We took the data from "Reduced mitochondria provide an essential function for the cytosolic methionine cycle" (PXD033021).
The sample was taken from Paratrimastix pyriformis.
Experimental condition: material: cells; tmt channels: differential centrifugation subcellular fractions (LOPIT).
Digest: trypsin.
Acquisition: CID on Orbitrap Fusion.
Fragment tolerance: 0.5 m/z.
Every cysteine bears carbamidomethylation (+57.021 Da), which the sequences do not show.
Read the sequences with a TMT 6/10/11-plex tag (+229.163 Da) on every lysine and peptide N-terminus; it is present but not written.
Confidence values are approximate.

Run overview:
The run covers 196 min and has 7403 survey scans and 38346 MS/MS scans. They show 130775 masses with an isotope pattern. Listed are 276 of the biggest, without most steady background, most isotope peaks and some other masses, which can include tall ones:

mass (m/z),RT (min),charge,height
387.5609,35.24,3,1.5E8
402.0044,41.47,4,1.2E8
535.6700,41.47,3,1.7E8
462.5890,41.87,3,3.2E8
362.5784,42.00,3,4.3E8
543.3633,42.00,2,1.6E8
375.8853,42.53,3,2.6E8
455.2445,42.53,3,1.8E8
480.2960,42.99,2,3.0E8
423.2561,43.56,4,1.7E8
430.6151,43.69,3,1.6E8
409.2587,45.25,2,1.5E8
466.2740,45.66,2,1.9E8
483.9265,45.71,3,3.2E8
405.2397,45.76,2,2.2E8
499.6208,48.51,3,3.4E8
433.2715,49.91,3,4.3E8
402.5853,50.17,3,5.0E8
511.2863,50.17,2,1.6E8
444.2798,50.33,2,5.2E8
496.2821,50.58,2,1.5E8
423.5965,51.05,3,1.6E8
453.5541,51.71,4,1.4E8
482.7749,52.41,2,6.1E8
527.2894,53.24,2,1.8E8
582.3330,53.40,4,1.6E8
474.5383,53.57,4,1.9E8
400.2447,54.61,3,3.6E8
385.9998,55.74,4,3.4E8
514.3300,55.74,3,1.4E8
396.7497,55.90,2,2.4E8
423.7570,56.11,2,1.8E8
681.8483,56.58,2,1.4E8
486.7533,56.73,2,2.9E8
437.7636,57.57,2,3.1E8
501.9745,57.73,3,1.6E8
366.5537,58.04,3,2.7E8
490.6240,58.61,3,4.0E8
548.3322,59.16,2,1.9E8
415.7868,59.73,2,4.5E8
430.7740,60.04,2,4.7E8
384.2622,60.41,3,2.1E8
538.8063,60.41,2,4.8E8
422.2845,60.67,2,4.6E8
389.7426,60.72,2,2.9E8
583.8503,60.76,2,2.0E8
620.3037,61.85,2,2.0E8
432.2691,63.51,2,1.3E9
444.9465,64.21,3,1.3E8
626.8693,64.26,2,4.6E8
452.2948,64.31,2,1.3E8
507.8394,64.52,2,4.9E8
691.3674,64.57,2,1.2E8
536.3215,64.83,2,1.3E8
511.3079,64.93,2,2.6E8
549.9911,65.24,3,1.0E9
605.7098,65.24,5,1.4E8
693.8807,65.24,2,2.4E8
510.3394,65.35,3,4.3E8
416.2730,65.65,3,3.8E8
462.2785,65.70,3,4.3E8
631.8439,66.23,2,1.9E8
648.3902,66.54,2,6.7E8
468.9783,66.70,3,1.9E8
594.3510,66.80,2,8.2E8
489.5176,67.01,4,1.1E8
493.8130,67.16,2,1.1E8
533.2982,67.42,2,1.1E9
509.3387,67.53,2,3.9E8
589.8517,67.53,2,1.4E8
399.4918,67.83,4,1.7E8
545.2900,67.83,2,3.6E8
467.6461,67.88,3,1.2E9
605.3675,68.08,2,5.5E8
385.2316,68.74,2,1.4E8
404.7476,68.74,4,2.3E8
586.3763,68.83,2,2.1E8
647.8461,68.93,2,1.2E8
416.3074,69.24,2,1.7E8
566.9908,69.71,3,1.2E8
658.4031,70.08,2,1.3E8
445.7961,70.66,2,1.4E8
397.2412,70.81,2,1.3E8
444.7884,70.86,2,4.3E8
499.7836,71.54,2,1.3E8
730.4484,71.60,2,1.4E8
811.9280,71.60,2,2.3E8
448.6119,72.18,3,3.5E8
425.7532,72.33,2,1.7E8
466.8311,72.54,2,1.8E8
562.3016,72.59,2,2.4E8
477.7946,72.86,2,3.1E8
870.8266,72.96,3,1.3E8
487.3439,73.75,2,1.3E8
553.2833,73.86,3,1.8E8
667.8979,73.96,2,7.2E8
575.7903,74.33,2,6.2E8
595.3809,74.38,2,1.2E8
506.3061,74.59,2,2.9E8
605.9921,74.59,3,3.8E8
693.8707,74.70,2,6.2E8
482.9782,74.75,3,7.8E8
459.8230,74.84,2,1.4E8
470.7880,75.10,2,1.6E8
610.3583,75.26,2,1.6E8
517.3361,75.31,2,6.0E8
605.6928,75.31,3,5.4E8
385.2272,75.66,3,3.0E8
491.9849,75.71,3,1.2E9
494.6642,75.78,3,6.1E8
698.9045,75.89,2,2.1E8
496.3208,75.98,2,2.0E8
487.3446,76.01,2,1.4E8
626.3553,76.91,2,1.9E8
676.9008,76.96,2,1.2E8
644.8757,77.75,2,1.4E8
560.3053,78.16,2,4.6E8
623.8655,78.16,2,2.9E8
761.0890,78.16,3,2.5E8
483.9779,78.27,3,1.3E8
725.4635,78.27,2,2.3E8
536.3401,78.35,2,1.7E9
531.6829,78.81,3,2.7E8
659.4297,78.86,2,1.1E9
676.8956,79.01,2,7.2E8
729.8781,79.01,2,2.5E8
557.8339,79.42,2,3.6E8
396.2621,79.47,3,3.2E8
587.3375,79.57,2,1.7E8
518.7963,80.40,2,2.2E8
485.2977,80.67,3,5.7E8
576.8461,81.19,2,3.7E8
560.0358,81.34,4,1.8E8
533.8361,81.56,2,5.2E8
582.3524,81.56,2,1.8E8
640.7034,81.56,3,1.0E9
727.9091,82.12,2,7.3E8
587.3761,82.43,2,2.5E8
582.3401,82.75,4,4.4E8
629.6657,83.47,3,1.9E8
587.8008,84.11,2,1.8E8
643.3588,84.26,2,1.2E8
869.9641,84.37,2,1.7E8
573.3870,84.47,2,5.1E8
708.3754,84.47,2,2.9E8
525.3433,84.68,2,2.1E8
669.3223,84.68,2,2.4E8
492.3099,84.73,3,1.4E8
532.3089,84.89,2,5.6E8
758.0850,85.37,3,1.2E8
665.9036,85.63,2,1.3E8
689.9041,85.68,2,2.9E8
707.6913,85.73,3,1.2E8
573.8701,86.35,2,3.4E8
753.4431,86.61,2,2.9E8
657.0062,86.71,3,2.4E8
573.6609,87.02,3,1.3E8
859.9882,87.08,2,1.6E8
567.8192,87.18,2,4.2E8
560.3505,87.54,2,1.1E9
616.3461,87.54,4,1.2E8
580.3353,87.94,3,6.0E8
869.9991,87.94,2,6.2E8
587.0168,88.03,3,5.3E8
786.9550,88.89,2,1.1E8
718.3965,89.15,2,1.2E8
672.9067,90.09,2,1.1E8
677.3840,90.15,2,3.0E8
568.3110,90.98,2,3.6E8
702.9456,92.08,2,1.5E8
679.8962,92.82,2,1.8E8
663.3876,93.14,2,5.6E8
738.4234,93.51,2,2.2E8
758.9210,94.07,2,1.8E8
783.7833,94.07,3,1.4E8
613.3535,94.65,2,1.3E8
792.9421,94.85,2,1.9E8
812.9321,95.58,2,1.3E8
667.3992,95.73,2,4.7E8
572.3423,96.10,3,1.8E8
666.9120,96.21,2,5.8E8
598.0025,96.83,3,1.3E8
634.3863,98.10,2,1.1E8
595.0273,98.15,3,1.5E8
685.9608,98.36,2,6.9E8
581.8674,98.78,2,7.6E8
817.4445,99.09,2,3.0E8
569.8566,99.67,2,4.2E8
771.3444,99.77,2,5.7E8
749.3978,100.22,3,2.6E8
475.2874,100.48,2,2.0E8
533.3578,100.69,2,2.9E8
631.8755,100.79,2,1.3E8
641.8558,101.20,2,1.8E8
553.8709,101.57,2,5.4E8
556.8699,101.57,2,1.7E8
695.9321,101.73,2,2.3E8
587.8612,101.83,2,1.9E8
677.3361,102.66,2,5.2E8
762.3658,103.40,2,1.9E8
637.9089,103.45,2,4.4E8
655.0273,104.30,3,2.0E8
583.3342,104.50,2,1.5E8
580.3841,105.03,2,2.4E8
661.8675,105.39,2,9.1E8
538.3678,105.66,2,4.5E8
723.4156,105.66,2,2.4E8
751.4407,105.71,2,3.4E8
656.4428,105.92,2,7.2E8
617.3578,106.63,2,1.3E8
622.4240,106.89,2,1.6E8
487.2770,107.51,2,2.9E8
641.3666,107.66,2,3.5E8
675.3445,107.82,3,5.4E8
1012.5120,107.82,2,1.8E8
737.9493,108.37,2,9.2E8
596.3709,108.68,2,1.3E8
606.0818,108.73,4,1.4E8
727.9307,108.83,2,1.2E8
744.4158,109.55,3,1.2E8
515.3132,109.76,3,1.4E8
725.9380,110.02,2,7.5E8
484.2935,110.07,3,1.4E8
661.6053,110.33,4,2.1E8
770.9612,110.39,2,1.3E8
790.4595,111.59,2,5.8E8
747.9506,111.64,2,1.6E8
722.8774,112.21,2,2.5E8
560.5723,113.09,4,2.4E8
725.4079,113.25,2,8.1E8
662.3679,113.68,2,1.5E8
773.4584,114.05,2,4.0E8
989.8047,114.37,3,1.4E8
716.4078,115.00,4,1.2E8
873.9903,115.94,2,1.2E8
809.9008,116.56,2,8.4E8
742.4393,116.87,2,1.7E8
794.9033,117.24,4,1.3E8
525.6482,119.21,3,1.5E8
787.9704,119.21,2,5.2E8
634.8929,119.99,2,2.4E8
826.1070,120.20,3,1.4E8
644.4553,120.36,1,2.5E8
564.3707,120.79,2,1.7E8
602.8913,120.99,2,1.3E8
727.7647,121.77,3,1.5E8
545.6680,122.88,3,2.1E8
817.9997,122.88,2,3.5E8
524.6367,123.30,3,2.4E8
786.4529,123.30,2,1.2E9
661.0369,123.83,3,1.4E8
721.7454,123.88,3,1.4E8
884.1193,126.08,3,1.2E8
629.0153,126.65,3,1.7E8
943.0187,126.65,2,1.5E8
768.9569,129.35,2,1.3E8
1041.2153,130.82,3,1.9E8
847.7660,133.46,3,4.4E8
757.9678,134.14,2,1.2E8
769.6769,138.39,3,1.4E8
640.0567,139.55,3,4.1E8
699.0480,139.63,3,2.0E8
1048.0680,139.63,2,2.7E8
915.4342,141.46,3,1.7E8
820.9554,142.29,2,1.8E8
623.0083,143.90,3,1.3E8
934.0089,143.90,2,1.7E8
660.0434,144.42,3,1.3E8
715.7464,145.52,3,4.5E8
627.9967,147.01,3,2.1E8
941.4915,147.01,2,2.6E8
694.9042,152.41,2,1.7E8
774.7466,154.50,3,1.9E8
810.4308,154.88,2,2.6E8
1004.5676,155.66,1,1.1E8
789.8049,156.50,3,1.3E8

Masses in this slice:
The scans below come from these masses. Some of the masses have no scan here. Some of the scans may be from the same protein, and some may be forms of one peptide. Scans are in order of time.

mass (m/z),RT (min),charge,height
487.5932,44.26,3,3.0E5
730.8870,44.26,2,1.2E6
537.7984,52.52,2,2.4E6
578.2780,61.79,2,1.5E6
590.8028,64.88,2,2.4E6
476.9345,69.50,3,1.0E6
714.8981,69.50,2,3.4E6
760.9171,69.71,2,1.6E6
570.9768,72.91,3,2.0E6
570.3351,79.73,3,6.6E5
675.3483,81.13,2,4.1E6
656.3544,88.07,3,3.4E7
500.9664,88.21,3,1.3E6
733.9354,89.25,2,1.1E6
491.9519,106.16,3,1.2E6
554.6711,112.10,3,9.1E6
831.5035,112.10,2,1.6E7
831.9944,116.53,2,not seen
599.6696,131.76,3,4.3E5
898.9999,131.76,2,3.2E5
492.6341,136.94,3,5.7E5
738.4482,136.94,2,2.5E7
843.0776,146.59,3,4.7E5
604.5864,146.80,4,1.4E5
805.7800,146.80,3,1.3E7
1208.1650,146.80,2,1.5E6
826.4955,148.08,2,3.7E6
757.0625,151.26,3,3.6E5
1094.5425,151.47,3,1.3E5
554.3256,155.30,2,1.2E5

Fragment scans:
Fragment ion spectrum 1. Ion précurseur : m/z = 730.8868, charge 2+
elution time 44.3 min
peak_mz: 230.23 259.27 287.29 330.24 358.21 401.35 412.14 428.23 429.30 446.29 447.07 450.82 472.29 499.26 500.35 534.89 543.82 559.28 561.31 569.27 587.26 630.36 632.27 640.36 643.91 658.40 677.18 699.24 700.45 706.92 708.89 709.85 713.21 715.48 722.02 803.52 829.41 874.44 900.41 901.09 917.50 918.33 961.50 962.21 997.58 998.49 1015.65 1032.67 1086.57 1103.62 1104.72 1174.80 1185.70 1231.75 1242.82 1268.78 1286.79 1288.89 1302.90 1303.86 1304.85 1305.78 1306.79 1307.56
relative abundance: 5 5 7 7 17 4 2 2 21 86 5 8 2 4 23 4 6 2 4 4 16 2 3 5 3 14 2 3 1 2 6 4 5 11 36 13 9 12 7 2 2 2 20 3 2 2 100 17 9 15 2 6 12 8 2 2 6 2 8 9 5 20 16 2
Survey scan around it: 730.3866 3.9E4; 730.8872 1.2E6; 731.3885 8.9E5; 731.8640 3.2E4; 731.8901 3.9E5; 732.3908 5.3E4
Candidate peptides: {"GAAASAGNADAVTR": "99%"}
Identified fragments: 287.29 -> b1, 330.24 -> a2, 358.21 -> b2, 401.35 -> a3, 429.30 -> b3, 446.29 -> y4, 472.29 -> a4, 500.35 -> b4, 559.28 -> a5, 561.31 -> y5, 569.27 -> b5-18, 587.26 -> b5, 632.27 -> y6, 640.36 -> b6-18, 658.40 -> b6, 715.48 -> b7, 722.02 -> p-18(2+), 803.52 -> y8, 829.41 -> b8, 874.44 -> y9, 900.41 -> b9, 961.50 -> y10, 997.58 -> b10-18, 1015.65 -> b10, 1032.67 -> y11, 1086.57 -> b11, 1103.62 -> y12, 1104.72 -> y12 isotope, 1185.70 -> b12, 1268.78 -> b13-18, 1286.79 -> b13

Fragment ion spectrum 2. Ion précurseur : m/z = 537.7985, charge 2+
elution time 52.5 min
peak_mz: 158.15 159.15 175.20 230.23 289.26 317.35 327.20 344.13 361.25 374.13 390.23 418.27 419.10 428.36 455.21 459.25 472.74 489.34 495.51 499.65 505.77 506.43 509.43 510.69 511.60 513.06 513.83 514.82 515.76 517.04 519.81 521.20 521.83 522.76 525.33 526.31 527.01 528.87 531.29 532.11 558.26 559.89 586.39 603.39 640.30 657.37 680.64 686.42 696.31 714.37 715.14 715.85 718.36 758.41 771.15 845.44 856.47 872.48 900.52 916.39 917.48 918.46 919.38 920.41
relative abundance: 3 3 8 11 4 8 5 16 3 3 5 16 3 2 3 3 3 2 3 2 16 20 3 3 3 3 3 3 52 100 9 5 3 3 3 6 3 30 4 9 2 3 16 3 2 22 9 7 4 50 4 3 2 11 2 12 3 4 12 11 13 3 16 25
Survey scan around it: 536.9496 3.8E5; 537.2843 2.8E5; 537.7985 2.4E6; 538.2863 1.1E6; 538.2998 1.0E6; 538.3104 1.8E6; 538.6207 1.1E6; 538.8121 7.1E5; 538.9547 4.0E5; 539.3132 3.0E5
Candidate peptides: {"STPAQWR": "99%"}
Identified fragments: 158.15 -> y1-17, 159.15 -> imm. W, 175.20 -> y1, 289.26 -> a1, 317.35 -> b1, 344.13 -> y2-17, 361.25 -> y2, 390.23 -> a2, 418.27 -> b2, 419.10 -> b2 isotope, 489.34 -> y3, 528.87 -> p-18(2+), 586.39 -> b4, 657.37 -> y5, 686.42 -> a5, 714.37 -> b5, 758.41 -> y6, 872.48 -> a6, 900.52 -> b6

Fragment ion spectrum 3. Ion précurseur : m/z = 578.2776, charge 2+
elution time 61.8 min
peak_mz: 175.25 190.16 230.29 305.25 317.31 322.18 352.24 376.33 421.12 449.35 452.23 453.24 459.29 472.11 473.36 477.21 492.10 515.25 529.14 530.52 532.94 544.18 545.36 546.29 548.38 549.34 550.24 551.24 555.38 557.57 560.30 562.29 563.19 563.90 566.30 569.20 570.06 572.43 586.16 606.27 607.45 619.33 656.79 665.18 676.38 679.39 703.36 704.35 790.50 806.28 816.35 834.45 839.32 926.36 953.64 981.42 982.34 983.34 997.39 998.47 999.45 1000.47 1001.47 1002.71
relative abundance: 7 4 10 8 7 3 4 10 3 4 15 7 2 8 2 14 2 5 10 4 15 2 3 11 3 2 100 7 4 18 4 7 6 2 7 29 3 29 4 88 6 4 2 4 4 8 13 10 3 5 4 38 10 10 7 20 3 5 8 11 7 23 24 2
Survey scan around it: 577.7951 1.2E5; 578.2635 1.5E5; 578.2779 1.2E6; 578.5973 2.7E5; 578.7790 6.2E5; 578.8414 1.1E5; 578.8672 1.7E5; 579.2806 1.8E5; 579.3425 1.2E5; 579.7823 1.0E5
Candidate peptides: {"SCEPMFR": "99%"}
Identified fragments: 175.25 -> y1, 305.25 -> y2-17, 317.31 -> b1, 322.18 -> y2, 449.35 -> a2, 453.24 -> y3, 459.29 -> b2-18, 477.21 -> b2, 550.24 -> y4, 551.24 -> y4 isotope, 569.20 -> p-18(2+), 606.27 -> b3, 607.45 -> b3 isotope, 679.39 -> y5, 703.36 -> b4, 816.35 -> b5-18, 834.45 -> b5, 839.32 -> y6, 981.42 -> b6, 982.34 -> b6 isotope

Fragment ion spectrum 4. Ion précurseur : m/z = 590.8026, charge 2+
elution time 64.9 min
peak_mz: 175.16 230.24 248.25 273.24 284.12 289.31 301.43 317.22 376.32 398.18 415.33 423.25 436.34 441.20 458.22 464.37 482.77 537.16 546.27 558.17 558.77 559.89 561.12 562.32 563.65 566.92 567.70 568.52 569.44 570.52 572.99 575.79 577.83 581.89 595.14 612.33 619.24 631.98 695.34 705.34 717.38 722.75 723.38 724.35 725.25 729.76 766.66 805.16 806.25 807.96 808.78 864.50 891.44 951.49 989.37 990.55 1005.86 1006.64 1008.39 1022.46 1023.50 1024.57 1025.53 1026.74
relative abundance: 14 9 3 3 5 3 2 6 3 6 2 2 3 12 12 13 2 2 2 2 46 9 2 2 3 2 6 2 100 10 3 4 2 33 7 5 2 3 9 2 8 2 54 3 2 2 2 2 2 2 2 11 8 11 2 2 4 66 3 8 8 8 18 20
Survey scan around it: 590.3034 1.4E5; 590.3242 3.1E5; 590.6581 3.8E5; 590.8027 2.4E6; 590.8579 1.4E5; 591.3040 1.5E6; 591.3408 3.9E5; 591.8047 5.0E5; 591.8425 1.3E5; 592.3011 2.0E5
Candidate peptides: {"SFMQPADR": "85%", "another sequence or form": "15%"}
Identified fragments: 175.16 -> y1, 273.24 -> y2-17, 289.31 -> a1, 317.22 -> b1, 436.34 -> a2, 441.20 -> y4-17, 458.22 -> y4, 464.37 -> b2, 581.89 -> p-18(2+), 705.34 -> b4-18, 717.38 -> y6, 723.38 -> b4, 724.35 -> b4 isotope, 864.50 -> y7, 891.44 -> b6, 1006.64 -> b7

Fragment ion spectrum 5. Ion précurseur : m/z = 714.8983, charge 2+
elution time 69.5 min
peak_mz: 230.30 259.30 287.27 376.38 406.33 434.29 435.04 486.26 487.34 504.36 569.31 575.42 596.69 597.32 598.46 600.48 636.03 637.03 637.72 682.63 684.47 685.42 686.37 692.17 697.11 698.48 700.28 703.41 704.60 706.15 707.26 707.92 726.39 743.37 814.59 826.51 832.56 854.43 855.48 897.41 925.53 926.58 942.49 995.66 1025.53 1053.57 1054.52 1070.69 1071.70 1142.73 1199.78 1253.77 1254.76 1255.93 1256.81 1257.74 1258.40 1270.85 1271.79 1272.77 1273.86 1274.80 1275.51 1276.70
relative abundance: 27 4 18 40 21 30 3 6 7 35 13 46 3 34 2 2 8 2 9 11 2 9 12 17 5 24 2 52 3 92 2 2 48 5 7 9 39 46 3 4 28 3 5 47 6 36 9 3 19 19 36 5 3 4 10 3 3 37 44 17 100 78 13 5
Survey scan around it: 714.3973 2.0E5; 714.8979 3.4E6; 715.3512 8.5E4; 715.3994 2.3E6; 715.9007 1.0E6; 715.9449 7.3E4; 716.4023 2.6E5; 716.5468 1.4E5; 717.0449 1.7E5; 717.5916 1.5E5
Candidate peptides: {"GFYEQAQK": "99%"}
Identified fragments: 259.30 -> a1, 287.27 -> b1, 376.38 -> y1, 406.33 -> a2, 434.29 -> b2, 487.34 -> y2-17, 504.36 -> y2, 569.31 -> a3, 575.42 -> y3, 597.32 -> b3, 598.46 -> b3 isotope, 685.42 -> y4-18, 686.37 -> y4-17, 698.48 -> a4, 703.41 -> y4, 704.60 -> y4 isotope, 706.15 -> p-18(2+), 726.39 -> b4, 814.59 -> y5-18, 826.51 -> a5, 832.56 -> y5, 854.43 -> b5, 855.48 -> b5 isotope, 925.53 -> b6, 926.58 -> b6 isotope, 995.66 -> y6, 1025.53 -> a7, 1053.57 -> b7, 1054.52 -> b7 isotope, 1142.73 -> y7

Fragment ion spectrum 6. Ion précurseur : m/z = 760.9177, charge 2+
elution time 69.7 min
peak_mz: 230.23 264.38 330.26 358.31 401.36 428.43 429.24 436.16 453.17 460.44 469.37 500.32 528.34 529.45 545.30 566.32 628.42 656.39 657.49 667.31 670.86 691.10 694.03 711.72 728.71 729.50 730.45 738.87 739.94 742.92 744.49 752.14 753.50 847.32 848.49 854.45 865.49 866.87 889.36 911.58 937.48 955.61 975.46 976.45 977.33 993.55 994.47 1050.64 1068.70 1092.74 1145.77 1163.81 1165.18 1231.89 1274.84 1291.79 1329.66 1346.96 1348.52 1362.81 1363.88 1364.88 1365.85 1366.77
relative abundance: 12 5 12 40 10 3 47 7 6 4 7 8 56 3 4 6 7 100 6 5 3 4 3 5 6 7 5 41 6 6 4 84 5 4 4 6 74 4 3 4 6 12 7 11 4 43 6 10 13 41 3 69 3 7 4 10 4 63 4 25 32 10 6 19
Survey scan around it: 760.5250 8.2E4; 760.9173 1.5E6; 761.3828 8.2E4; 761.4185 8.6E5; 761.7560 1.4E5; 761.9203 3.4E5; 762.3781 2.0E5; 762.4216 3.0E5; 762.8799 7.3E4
Candidate peptides: {"QAVQPTTIYDR": "99%"}
Identified fragments: 330.26 -> a1, 358.31 -> b1, 401.36 -> a2, 429.24 -> b2, 436.16 -> y3-17, 453.17 -> y3, 500.32 -> a3, 528.34 -> b3, 529.45 -> b3 isotope, 566.32 -> y4, 628.42 -> a4, 656.39 -> b4, 657.49 -> b4 isotope, 667.31 -> y5, 752.14 -> p-18(2+), 753.50 -> b5, 848.49 -> y7-17, 854.45 -> b6, 865.49 -> y7, 937.48 -> b7-18, 955.61 -> b7, 975.46 -> y8-18, 976.45 -> y8-17, 977.33 -> y8-17 isotope, 993.55 -> y8, 994.47 -> y8 isotope, 1050.64 -> b8-18, 1068.70 -> b8, 1092.74 -> y9, 1145.77 -> y10-18, 1163.81 -> y10, 1231.89 -> b9, 1329.66 -> b10-17, 1346.96 -> b10

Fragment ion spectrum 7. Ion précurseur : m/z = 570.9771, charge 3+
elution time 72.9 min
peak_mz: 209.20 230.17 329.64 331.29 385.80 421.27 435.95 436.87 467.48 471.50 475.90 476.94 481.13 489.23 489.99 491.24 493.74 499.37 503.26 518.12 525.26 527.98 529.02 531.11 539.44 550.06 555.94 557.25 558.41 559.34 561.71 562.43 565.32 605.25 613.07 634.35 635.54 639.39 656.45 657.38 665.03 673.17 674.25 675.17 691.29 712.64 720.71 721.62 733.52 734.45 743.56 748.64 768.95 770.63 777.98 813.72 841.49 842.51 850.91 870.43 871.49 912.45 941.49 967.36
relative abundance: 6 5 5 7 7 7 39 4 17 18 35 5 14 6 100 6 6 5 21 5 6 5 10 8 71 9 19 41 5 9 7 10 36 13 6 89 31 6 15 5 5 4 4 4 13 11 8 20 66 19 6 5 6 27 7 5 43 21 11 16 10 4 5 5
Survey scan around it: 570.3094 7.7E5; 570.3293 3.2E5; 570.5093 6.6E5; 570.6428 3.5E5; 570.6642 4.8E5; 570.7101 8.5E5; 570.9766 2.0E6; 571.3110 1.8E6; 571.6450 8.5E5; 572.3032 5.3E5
Candidate peptides: {"TPEVNAHVMSQLR": "99%"}
Identified fragments: 331.29 -> b1, 421.27 -> b6(2+), 435.95 -> y7(2+), 471.50 -> y8(2+), 481.13 -> b7-18(2+) or b7-17(2+), 489.99 -> b7(2+), 503.26 -> y4, 539.44 -> b8(2+), 557.25 -> b3, 558.41 -> b3 isotope, 565.32 -> p-18(3+), 605.25 -> b9(2+), 634.35 -> y5, 635.54 -> y5 isotope, 656.45 -> b4, 657.38 -> b4 isotope, 691.29 -> y12(2+), 712.64 -> b11(2+), 733.52 -> y6, 734.45 -> y6 isotope, 768.95 -> b12(2+), 770.63 -> b5, 841.49 -> b6, 842.51 -> b6 isotope, 870.43 -> y7, 871.49 -> y7 isotope, 941.49 -> y8

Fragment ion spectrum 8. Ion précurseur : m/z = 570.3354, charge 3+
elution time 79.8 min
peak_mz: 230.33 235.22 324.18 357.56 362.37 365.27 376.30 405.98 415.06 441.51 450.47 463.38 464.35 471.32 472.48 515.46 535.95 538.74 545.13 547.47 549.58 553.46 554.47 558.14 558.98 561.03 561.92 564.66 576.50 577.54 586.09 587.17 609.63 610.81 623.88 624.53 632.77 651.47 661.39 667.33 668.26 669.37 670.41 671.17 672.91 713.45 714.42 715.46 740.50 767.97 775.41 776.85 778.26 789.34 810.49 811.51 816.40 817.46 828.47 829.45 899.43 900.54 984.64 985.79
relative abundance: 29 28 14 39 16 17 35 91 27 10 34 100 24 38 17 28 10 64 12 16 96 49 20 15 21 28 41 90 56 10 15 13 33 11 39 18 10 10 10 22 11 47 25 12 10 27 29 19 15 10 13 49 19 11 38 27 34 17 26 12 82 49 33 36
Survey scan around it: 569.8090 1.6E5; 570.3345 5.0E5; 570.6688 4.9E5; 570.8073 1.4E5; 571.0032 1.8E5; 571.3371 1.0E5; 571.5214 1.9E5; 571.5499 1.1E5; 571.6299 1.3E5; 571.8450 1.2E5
Candidate peptides: {"WVAQNAPHLSK": "99%"}
Identified fragments: 376.30 -> y1, 405.98 -> y5(2+), 415.06 -> b5(2+), 441.51 -> y6(2+) or b6-18(2+), 450.47 -> b6(2+), 463.38 -> y2, 464.35 -> y2 isotope, 515.46 -> b2, 564.66 -> p-18(3+), 576.50 -> y3, 577.54 -> y3 isotope, 623.88 -> b9(2+), 667.33 -> b10(2+), 713.45 -> y4, 714.42 -> b4, 810.49 -> y5, 828.47 -> b5, 829.45 -> b5 isotope, 899.43 -> b6, 900.54 -> b6 isotope

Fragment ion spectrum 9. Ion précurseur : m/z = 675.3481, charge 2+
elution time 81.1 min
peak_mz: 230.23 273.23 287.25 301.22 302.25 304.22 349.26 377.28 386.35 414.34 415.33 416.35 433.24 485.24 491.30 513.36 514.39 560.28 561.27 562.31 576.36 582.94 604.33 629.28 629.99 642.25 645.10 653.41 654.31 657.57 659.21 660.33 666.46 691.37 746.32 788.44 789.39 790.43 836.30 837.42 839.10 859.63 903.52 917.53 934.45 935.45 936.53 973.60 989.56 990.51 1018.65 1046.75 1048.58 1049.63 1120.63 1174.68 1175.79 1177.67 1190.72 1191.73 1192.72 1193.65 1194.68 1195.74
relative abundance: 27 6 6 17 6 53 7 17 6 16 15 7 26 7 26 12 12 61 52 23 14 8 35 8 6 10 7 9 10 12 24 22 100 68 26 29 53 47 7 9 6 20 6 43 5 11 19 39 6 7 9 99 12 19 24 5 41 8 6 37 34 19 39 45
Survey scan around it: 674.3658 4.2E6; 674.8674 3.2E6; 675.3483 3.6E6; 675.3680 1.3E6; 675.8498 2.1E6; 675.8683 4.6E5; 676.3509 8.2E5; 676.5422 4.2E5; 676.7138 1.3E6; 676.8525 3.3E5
Candidate peptides: {"FNLSPEEER": "99%"}
Identified fragments: 287.25 -> y2-17, 304.22 -> y2, 349.26 -> a1, 377.28 -> b1, 433.24 -> y3, 491.30 -> b2, 562.31 -> y4, 576.36 -> a3, 604.33 -> b3, 642.25 -> y5-17, 659.21 -> y5, 666.46 -> p-18(2+), 691.37 -> b4, 746.32 -> y6, 788.44 -> b5, 917.53 -> b6, 973.60 -> y8

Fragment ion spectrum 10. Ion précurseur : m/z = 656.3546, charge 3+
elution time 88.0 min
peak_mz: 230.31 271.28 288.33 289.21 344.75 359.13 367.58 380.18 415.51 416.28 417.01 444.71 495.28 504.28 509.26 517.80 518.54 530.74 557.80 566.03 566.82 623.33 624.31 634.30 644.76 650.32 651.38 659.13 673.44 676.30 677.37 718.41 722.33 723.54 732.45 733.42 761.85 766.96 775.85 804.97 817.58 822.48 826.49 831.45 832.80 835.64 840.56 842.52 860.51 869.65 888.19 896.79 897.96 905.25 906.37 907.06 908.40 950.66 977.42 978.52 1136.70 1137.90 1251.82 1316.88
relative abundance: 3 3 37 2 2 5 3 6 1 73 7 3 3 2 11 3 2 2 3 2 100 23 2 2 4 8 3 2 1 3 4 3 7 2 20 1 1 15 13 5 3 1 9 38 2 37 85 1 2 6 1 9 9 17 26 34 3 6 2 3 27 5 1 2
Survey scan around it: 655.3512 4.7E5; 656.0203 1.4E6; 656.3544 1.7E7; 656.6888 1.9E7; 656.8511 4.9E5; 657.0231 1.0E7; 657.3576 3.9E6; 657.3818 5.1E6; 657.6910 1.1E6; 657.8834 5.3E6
Candidate peptides: {"EKDGEDLAFSEIR": "99%"}
Identified fragments: 271.28 -> y2-17, 288.33 -> y2, 416.28 -> b3(2+), 504.28 -> y4, 509.26 -> b5(2+), 566.82 -> b6(2+), 623.33 -> b7(2+), 722.33 -> y6, 732.45 -> b9(2+), 766.96 -> b10-18(2+), 775.85 -> b10(2+), 804.97 -> y12(2+), 817.58 -> y7-18, 831.45 -> b3 or b11-18(2+), 835.64 -> y7, 840.56 -> b11(2+), 896.79 -> b12(2+), 950.66 -> y8, 1136.70 -> y10, 1137.90 -> y10 isotope, 1316.88 -> b8

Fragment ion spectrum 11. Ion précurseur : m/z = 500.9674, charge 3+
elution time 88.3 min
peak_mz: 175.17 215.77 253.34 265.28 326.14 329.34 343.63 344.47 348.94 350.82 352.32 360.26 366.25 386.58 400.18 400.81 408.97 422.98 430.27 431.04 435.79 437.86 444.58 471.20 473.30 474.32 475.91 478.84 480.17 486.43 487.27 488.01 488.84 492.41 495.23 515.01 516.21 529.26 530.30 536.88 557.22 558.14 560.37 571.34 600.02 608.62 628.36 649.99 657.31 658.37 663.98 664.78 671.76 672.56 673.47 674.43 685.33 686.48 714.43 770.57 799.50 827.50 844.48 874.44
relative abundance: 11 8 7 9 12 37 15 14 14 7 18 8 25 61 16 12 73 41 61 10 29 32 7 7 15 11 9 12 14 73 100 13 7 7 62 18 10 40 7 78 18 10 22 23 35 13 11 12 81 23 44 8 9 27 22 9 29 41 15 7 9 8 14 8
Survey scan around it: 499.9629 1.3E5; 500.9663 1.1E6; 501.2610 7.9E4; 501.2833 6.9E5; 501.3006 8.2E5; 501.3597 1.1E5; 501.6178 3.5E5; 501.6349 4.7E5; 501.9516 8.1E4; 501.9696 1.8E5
Candidate peptides: {"RFPTLPSLGQR": "99%"}
Identified fragments: 175.17 -> y1, 329.34 -> y6(2+), 360.26 -> y3, 366.25 -> b4(2+), 422.98 -> b5(2+), 471.20 -> b6(2+), 473.30 -> y4, 495.23 -> p-18(3+), 515.01 -> b7(2+), 560.37 -> y5, 571.34 -> b8(2+), 600.02 -> b9(2+), 657.31 -> y6, 658.37 -> y6 isotope, 663.98 -> b10(2+), 714.43 -> b4-17, 770.57 -> y7, 844.48 -> b5

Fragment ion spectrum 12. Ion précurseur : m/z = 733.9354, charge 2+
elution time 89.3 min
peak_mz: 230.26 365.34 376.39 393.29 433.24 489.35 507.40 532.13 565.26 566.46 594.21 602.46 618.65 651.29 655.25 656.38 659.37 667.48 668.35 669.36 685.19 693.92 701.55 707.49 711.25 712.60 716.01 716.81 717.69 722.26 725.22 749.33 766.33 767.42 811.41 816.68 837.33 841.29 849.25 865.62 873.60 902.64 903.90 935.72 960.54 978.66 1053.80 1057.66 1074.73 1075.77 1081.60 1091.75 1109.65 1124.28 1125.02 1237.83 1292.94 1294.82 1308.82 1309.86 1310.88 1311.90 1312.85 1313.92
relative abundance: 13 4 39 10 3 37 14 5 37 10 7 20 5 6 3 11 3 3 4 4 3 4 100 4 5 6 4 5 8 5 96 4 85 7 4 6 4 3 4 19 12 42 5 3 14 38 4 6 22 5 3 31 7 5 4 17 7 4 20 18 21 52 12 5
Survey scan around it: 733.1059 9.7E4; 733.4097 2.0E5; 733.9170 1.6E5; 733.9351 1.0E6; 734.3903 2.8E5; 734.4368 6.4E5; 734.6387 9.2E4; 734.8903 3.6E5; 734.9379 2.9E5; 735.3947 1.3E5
Candidate peptides: {"YNSGDVILK": "99%"}
Identified fragments: 365.34 -> a1, 376.39 -> y1, 393.29 -> b1, 489.35 -> y2, 507.40 -> b2, 594.21 -> b3, 602.46 -> y3, 651.29 -> b4, 701.55 -> y4, 725.22 -> p-18(2+), 749.33 -> b5-17, 766.33 -> b5, 767.42 -> b5 isotope, 816.68 -> y5, 865.62 -> b6, 873.60 -> y6, 960.54 -> y7 or b7-18, 978.66 -> b7, 1057.66 -> y8-17, 1074.73 -> y8, 1075.77 -> y8 isotope, 1091.75 -> b8

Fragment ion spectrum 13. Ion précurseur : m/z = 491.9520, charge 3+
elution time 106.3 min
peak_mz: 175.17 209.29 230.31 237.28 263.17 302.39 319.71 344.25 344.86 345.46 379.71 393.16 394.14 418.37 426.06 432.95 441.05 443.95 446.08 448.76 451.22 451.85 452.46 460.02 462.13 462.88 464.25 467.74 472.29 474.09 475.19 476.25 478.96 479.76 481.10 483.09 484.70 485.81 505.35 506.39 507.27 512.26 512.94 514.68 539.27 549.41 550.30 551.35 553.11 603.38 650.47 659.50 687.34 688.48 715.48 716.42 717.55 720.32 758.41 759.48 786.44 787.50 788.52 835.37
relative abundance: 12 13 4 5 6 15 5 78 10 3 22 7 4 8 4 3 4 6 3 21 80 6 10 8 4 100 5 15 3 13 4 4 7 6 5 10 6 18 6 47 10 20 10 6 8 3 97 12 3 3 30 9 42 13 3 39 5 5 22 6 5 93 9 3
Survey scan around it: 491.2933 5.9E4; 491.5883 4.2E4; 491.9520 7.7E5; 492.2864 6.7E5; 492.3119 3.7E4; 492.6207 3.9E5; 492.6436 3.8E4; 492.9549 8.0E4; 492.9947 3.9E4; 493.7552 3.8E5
Candidate peptides: {"YLPLAHVFER": "99%"}
Identified fragments: 175.17 -> y1, 302.39 -> b3(2+), 344.25 -> y5(2+), 379.71 -> y6(2+), 393.16 -> b1, 451.22 -> y3, 462.88 -> b6(2+), 484.70 -> y8(2+), 506.39 -> b2, 507.27 -> b2 isotope, 512.26 -> b7(2+), 550.30 -> y4, 551.35 -> y4 isotope, 603.38 -> b3, 650.47 -> b9(2+), 687.34 -> y5, 716.42 -> b4, 717.55 -> b4 isotope, 758.41 -> y6, 759.48 -> y6 isotope, 787.50 -> b5, 788.52 -> b5 isotope

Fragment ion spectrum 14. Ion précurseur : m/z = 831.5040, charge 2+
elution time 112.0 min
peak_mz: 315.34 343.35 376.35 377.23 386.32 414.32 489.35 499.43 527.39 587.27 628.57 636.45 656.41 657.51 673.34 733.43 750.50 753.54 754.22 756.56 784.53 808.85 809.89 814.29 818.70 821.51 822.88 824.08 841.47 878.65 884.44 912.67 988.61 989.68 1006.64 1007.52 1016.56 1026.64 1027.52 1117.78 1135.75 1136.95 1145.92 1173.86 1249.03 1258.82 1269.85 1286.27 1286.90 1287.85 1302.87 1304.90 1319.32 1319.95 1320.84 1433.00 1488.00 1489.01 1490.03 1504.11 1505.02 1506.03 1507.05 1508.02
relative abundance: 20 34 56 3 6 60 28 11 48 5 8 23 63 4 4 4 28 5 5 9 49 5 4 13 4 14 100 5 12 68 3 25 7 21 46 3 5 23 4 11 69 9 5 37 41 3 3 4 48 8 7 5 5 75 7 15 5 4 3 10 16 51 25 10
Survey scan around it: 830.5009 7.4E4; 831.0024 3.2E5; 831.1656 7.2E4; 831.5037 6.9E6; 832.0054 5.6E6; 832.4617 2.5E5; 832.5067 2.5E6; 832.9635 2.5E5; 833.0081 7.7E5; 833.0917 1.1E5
Candidate peptides: {"IAIEQGANFIK": "99%"}
Identified fragments: 315.34 -> a1, 343.35 -> b1, 376.35 -> y1, 377.23 -> y1 isotope, 386.32 -> a2, 414.32 -> b2, 489.35 -> y2, 499.43 -> a3, 527.39 -> b3, 628.57 -> a4, 636.45 -> y3, 656.41 -> b4, 657.51 -> b4 isotope, 733.43 -> y4-17, 750.50 -> y4, 756.56 -> a5, 784.53 -> b5, 821.51 -> y5, 822.88 -> p-18(2+), 841.47 -> b6, 878.65 -> y6, 912.67 -> b7, 988.61 -> y7-18, 989.68 -> y7-17, 1006.64 -> y7, 1007.52 -> y7 isotope, 1026.64 -> b8, 1027.52 -> b8 isotope, 1117.78 -> y8-18, 1135.75 -> y8, 1136.95 -> y8 isotope, 1173.86 -> b9, 1249.03 -> y9, 1258.82 -> a10, 1269.85 -> b10-17, 1286.90 -> b10, 1287.85 -> b10 isotope, 1302.87 -> y10-17, 1319.95 -> y10, 1320.84 -> y10 isotope

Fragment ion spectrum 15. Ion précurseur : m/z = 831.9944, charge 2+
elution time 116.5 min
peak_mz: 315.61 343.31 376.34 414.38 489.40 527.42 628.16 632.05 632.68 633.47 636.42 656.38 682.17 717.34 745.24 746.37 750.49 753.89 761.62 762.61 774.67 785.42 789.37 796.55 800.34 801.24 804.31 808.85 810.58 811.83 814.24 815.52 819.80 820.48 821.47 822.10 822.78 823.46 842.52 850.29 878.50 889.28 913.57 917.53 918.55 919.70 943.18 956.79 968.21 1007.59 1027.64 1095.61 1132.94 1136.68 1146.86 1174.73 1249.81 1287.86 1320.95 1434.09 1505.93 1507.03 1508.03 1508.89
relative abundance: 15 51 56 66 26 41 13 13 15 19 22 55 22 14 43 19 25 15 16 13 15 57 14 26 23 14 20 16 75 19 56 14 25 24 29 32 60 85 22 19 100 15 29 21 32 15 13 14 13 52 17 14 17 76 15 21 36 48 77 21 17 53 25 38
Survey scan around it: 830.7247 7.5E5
Against scan 14, the neutral mass is about 0.98 Da heavier. The peaks in common include that scan's b3, b4, y1, y2, y3, y4, y5 and y6.
Candidate peptides: {"IAIEQ[+0.9840]GANFIK": "99%"}
Identified fragments: 343.31 -> b1, 376.34 -> y1, 414.38 -> b2, 489.40 -> y2, 527.42 -> b3, 636.42 -> y3, 656.38 -> b4, 750.49 -> y4, 785.42 -> b5, 821.47 -> y5, 823.46 -> p-18(2+), 842.52 -> b6, 878.50 -> y6, 913.57 -> b7, 1007.59 -> y7, 1027.64 -> b8, 1136.68 -> y8, 1174.73 -> b9, 1249.81 -> y9, 1287.86 -> b10, 1320.95 -> y10

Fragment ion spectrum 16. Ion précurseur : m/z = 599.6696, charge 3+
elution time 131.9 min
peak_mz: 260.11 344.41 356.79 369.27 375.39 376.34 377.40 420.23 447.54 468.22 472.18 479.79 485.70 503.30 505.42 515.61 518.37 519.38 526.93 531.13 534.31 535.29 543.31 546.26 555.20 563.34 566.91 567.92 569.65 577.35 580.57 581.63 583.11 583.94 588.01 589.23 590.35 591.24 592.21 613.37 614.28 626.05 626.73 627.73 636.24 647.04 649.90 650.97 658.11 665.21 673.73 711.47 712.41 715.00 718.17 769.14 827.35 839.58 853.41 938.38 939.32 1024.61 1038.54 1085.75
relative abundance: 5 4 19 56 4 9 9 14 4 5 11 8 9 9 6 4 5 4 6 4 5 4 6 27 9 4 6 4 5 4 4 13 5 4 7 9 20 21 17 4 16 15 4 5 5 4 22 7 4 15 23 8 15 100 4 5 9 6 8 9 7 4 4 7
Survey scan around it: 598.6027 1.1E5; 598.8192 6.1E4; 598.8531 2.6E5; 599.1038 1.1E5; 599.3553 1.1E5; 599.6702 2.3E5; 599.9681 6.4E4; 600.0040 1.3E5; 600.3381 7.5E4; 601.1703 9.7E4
Candidate peptides: {"AVTLPGAMDPFVPPR": "99%"}
Identified fragments: 356.79 -> y6(2+), 369.27 -> y3, 420.23 -> b7(2+), 468.22 -> y4, 479.79 -> y8(2+), 485.70 -> b8(2+), 543.31 -> b9(2+), 614.28 -> b4, 665.21 -> b11(2+), 711.47 -> b5, 712.41 -> y6, 715.00 -> b12(2+), 827.35 -> y7, 839.58 -> b7, 1085.75 -> b9

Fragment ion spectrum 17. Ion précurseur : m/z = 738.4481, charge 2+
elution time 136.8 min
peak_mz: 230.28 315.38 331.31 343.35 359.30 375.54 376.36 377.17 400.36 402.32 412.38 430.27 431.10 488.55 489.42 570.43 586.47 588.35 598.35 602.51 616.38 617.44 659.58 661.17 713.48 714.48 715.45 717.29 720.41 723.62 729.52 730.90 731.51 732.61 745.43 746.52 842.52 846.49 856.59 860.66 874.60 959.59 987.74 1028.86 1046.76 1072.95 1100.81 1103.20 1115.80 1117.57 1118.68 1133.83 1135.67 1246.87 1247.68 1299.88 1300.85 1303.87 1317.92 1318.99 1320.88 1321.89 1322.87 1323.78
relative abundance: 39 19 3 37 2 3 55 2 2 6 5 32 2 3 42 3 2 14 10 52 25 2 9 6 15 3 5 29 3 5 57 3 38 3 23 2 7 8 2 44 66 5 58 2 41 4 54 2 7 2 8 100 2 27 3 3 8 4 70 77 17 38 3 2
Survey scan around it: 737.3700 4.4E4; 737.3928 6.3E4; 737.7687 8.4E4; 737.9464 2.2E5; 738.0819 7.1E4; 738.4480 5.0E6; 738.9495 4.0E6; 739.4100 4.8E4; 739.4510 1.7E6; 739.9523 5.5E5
Candidate peptides: {"LSWEELLK": "99%"}
Identified fragments: 315.38 -> a1, 343.35 -> b1, 359.30 -> y1-17, 376.36 -> y1, 377.17 -> y1 isotope, 402.32 -> a2, 412.38 -> b2-18, 430.27 -> b2, 489.42 -> y2, 588.35 -> a3, 598.35 -> b3-18, 602.51 -> y3, 616.38 -> b3, 617.44 -> b3 isotope, 713.48 -> y4-18, 729.52 -> p-18(2+), 731.51 -> y4, 732.61 -> y4 isotope, 745.43 -> b4, 746.52 -> b4 isotope, 842.52 -> y5-18, 846.49 -> a5, 856.59 -> b5-18, 860.66 -> y5, 874.60 -> b5, 959.59 -> a6, 987.74 -> b6, 1028.86 -> y6-18, 1046.76 -> y6, 1100.81 -> b7, 1115.80 -> y7-18, 1133.83 -> y7

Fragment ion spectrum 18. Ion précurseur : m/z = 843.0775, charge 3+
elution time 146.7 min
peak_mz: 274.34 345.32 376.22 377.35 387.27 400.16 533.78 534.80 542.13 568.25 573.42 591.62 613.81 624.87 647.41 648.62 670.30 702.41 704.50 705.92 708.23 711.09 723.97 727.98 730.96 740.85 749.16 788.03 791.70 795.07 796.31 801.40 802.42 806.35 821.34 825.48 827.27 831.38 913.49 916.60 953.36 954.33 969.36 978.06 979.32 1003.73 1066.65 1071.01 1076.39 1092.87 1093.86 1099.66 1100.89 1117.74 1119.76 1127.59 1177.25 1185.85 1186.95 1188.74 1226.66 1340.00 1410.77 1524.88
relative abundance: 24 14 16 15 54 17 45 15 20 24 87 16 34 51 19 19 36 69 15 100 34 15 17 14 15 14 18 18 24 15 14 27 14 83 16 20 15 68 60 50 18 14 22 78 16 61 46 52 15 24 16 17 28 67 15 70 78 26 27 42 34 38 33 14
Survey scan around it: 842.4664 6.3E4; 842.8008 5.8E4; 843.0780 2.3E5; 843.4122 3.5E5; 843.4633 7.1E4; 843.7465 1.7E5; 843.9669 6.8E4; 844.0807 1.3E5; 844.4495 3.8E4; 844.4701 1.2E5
Candidate peptides: no peptide assigned

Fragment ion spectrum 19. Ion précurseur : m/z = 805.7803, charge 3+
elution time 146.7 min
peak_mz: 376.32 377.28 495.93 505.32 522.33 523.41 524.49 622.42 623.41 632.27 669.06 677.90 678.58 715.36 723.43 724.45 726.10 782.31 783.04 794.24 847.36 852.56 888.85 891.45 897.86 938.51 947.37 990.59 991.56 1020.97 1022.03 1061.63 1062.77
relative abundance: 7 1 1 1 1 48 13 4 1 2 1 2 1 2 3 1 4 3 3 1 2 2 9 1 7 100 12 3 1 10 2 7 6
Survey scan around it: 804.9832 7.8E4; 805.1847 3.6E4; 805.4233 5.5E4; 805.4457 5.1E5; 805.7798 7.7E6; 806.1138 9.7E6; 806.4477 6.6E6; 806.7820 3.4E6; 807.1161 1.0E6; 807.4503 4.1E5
Candidate peptides: {"LAQGEYVAPEYLETVFK": "99%"}
Identified fragments: 376.32 -> y1, 377.28 -> y1 isotope, 523.41 -> y2, 524.49 -> y2 isotope, 622.42 -> y3, 623.41 -> y3 isotope, 723.43 -> y4, 724.45 -> y4 isotope, 726.10 -> b11(2+), 782.31 -> b12(2+), 888.85 -> b14-18(2+) or b14-17(2+), 947.37 -> b15(2+), 990.59 -> b7, 991.56 -> b7 isotope, 1020.97 -> b16(2+), 1061.63 -> b8, 1062.77 -> b8 isotope

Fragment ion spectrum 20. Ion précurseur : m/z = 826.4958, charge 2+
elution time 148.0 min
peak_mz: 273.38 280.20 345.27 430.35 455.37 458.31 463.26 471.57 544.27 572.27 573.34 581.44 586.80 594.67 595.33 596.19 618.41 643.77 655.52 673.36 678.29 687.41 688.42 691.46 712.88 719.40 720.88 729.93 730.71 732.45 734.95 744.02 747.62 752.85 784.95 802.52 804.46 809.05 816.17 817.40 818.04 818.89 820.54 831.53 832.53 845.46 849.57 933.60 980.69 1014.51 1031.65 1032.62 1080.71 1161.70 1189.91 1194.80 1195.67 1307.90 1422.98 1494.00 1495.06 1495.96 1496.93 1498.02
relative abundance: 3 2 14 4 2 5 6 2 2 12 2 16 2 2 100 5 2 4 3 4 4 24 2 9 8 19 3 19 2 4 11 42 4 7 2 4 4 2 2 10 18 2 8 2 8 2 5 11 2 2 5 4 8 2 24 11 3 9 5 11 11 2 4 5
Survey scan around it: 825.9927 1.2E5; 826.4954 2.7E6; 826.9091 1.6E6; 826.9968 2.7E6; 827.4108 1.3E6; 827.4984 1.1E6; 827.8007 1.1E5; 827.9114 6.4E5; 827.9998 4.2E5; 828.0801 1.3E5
Candidate peptides: {"DINFLKPSLF": "70%", "DLNFLKPSLF": "30%"}
The I/L forms fit the peaks equally well.
Identified fragments (top candidate): 345.27 -> b1, 430.35 -> a2, 458.31 -> b2, 463.26 -> y4, 572.27 -> b3, 573.34 -> b3 isotope, 595.33 -> b6(2+), 687.41 -> b8(2+), 691.46 -> a4, 719.40 -> b4, 734.95 -> b9-18(2+), 744.02 -> b9(2+), 802.52 -> y5-18, 804.46 -> a5, 817.40 -> p-18(2+), 820.54 -> y5, 832.53 -> b5, 933.60 -> y6, 1080.71 -> y7, 1161.70 -> a6, 1189.91 -> b6, 1194.80 -> y8, 1195.67 -> y8 isotope, 1307.90 -> y9

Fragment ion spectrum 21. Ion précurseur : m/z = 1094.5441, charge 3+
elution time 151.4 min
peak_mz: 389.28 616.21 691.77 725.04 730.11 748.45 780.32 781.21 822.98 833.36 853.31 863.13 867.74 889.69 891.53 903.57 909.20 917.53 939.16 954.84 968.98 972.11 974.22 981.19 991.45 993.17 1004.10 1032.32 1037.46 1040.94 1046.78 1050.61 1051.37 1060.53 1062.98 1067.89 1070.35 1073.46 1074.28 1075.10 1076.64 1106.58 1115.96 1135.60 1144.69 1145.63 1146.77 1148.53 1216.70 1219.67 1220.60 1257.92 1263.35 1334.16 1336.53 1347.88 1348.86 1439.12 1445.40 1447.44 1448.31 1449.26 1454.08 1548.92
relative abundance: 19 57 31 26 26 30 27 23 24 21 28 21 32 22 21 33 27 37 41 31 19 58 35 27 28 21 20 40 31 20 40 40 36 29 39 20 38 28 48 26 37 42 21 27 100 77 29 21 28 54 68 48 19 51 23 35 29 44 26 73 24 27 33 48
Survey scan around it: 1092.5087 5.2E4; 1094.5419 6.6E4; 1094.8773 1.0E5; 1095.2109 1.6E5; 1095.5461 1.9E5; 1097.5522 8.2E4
Candidate peptides: {"QAFTADGWLQTGDIGSM[+15.9949]LPTGCLQVVDR": "90%"}
Identified fragments: 389.28 -> y3, 616.21 -> y5, 725.04 -> b11(2+), 748.45 -> b5, 867.74 -> b14(2+), 889.69 -> y7, 917.53 -> y17(2+), 1004.10 -> b17-18(2+), 1032.32 -> y19(2+), 1060.53 -> b18-18(2+), 1106.58 -> b8, 1144.69 -> y10, 1145.63 -> y10 isotope, 1219.67 -> b9, 1257.92 -> y11, 1347.88 -> b10, 1348.86 -> b10 isotope, 1447.44 -> b25(2+), 1548.92 -> y14

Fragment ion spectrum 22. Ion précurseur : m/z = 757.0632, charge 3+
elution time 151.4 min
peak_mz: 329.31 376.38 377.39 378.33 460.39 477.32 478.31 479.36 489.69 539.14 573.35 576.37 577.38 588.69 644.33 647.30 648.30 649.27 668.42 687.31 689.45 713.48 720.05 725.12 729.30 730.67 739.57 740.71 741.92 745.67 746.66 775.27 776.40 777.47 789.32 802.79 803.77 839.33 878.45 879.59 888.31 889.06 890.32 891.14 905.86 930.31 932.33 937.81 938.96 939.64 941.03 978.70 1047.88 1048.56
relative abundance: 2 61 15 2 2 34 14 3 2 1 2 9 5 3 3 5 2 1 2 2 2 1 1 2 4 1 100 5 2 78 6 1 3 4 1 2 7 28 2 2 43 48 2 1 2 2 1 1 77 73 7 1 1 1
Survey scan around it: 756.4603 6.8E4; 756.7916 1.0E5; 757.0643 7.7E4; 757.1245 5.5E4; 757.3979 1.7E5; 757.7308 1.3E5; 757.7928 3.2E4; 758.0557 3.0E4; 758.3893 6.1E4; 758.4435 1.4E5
Candidate peptides: {"TPVVLCEFSEGTFLDVAR": "80%", "another sequence or form": "20%"}
Identified fragments: 687.31 -> b10-18(2+), 739.57 -> b5, 740.71 -> b5 isotope

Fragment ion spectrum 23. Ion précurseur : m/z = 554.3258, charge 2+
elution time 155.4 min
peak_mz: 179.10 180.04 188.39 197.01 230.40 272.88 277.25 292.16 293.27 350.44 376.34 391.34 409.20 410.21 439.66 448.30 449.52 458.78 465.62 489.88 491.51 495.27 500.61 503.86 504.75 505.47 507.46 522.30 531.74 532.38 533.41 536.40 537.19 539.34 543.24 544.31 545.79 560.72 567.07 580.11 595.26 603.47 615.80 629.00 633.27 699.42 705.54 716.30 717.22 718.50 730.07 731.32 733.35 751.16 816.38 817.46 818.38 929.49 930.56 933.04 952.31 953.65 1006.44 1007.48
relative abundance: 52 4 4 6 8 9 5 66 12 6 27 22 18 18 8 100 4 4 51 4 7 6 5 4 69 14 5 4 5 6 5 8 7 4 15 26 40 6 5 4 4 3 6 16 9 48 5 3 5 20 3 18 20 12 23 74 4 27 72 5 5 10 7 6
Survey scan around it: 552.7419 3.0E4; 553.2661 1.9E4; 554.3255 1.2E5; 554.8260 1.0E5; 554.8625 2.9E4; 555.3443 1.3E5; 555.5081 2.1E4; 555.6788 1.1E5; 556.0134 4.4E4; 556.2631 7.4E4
Candidate peptides: {"FLQVVLC": "90%"}
Identified fragments: 179.10 -> y1, 292.16 -> y2, 391.34 -> y3, 699.42 -> b4-18, 731.32 -> y6, 816.38 -> b5, 929.49 -> b6

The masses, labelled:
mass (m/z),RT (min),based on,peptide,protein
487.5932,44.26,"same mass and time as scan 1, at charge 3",GAAASAGNADAVTR,Lupus brain antigen (A0ABQ8UKL9)
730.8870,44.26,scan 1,GAAASAGNADAVTR,Lupus brain antigen (A0ABQ8UKL9)
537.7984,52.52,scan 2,STPAQWR,Lupus brain antigen (A0ABQ8UKL9)
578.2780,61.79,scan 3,SCEPMFR,Lupus brain antigen (A0ABQ8UKL9)
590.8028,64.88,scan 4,SFMQPADR,Lupus brain antigen (A0ABQ8UKL9)
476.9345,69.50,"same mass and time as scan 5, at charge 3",GFYEQAQK,Lupus brain antigen (A0ABQ8UKL9)
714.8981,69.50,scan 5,GFYEQAQK,Lupus brain antigen (A0ABQ8UKL9)
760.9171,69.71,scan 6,QAVQPTTIYDR,Long chain acyl-CoA synthetase 7 (A0ABQ8UL13)
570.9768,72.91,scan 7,TPEVNAHVMSQLR,Long chain acyl-CoA synthetase 7 (A0ABQ8UL13)
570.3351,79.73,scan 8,WVAQNAPHLSK,Long chain acyl-CoA synthetase 7 (A0ABQ8UL13)
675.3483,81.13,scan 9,FNLSPEEER,Lupus brain antigen (A0ABQ8UKL9)
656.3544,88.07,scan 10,EKDGEDLAFSEIR,Chromatin-remodeling complex ATPase chain Iswi (A0ABQ8UDD0)
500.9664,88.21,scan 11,RFPTLPSLGQR,Long chain acyl-CoA synthetase 7 (A0ABQ8UL13)
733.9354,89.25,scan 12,YNSGDVILK,Crp/Fnr family transcriptional regulator (A0ABQ8URL4)
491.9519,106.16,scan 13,YLPLAHVFER,Long chain acyl-CoA synthetase 7 (A0ABQ8UL13)
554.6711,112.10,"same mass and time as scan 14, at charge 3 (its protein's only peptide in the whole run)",IAIEQGANFIK,deoxyribose-phosphate aldolase (A0ABQ8ULX1) (rests on one peptide)
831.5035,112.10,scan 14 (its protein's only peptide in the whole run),IAIEQGANFIK,deoxyribose-phosphate aldolase (A0ABQ8ULX1) (rests on one peptide)
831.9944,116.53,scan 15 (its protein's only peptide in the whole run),IAIEQ[+0.9840]GANFIK,deoxyribose-phosphate aldolase (A0ABQ8ULX1) (rests on one peptide)
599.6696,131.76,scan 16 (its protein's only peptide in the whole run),AVTLPGAMDPFVPPR,Uncharacterized protein (A0ABQ8UJX8) (rests on one peptide)
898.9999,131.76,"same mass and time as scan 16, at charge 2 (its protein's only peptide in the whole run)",AVTLPGAMDPFVPPR,Uncharacterized protein (A0ABQ8UJX8) (rests on one peptide)
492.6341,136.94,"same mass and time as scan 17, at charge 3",LSWEELLK,Long chain acyl-CoA synthetase 7 (A0ABQ8UL13)
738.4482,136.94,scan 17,LSWEELLK,Long chain acyl-CoA synthetase 7 (A0ABQ8UL13)
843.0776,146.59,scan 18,unassigned,-
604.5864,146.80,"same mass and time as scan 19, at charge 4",LAQGEYVAPEYLETVFK,Long chain acyl-CoA synthetase 7 (A0ABQ8UL13)
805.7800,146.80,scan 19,LAQGEYVAPEYLETVFK,Long chain acyl-CoA synthetase 7 (A0ABQ8UL13)
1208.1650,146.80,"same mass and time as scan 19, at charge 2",LAQGEYVAPEYLETVFK,Long chain acyl-CoA synthetase 7 (A0ABQ8UL13)
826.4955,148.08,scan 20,DINFLKPSLF (I or L uncertain),Long chain acyl-CoA synthetase 7 (A0ABQ8UL13)
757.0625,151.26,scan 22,TPVVLCEFSEGTFLDVAR (uncertain),"Crp/Fnr family transcriptional regulator (A0ABQ8URL4), if the peptide is right"
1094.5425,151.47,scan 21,QAFTADGWLQTGDIGSM[+15.9949]LPTGCLQVVDR,Long chain acyl-CoA synthetase 7 (A0ABQ8UL13)
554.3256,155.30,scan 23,FLQVVLC,Long chain acyl-CoA synthetase 7 (A0ABQ8UL13)

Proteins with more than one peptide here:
- Scans 1, 2, 3, 4, 5 and 9: 6 peptides of Lupus brain antigen (PAPYR_5021, A0ABQ8UKL9). These scans cover residues 391-399, 948-955, 1495-1501, 1511-1518, 1681-1694 and 2611-2617 of its 2858 residues.
- Scans 6, 7, 8, 11, 13, 17, 19, 20, 21 and 23: 10 peptides of Long chain acyl-CoA synthetase 7 (PAPYR_5786, A0ABQ8UL13). These scans cover residues 38-48, 299-308, 334-343, 389-399, 430-436, 516-543, 550-566 and 599-630 of its 722 residues.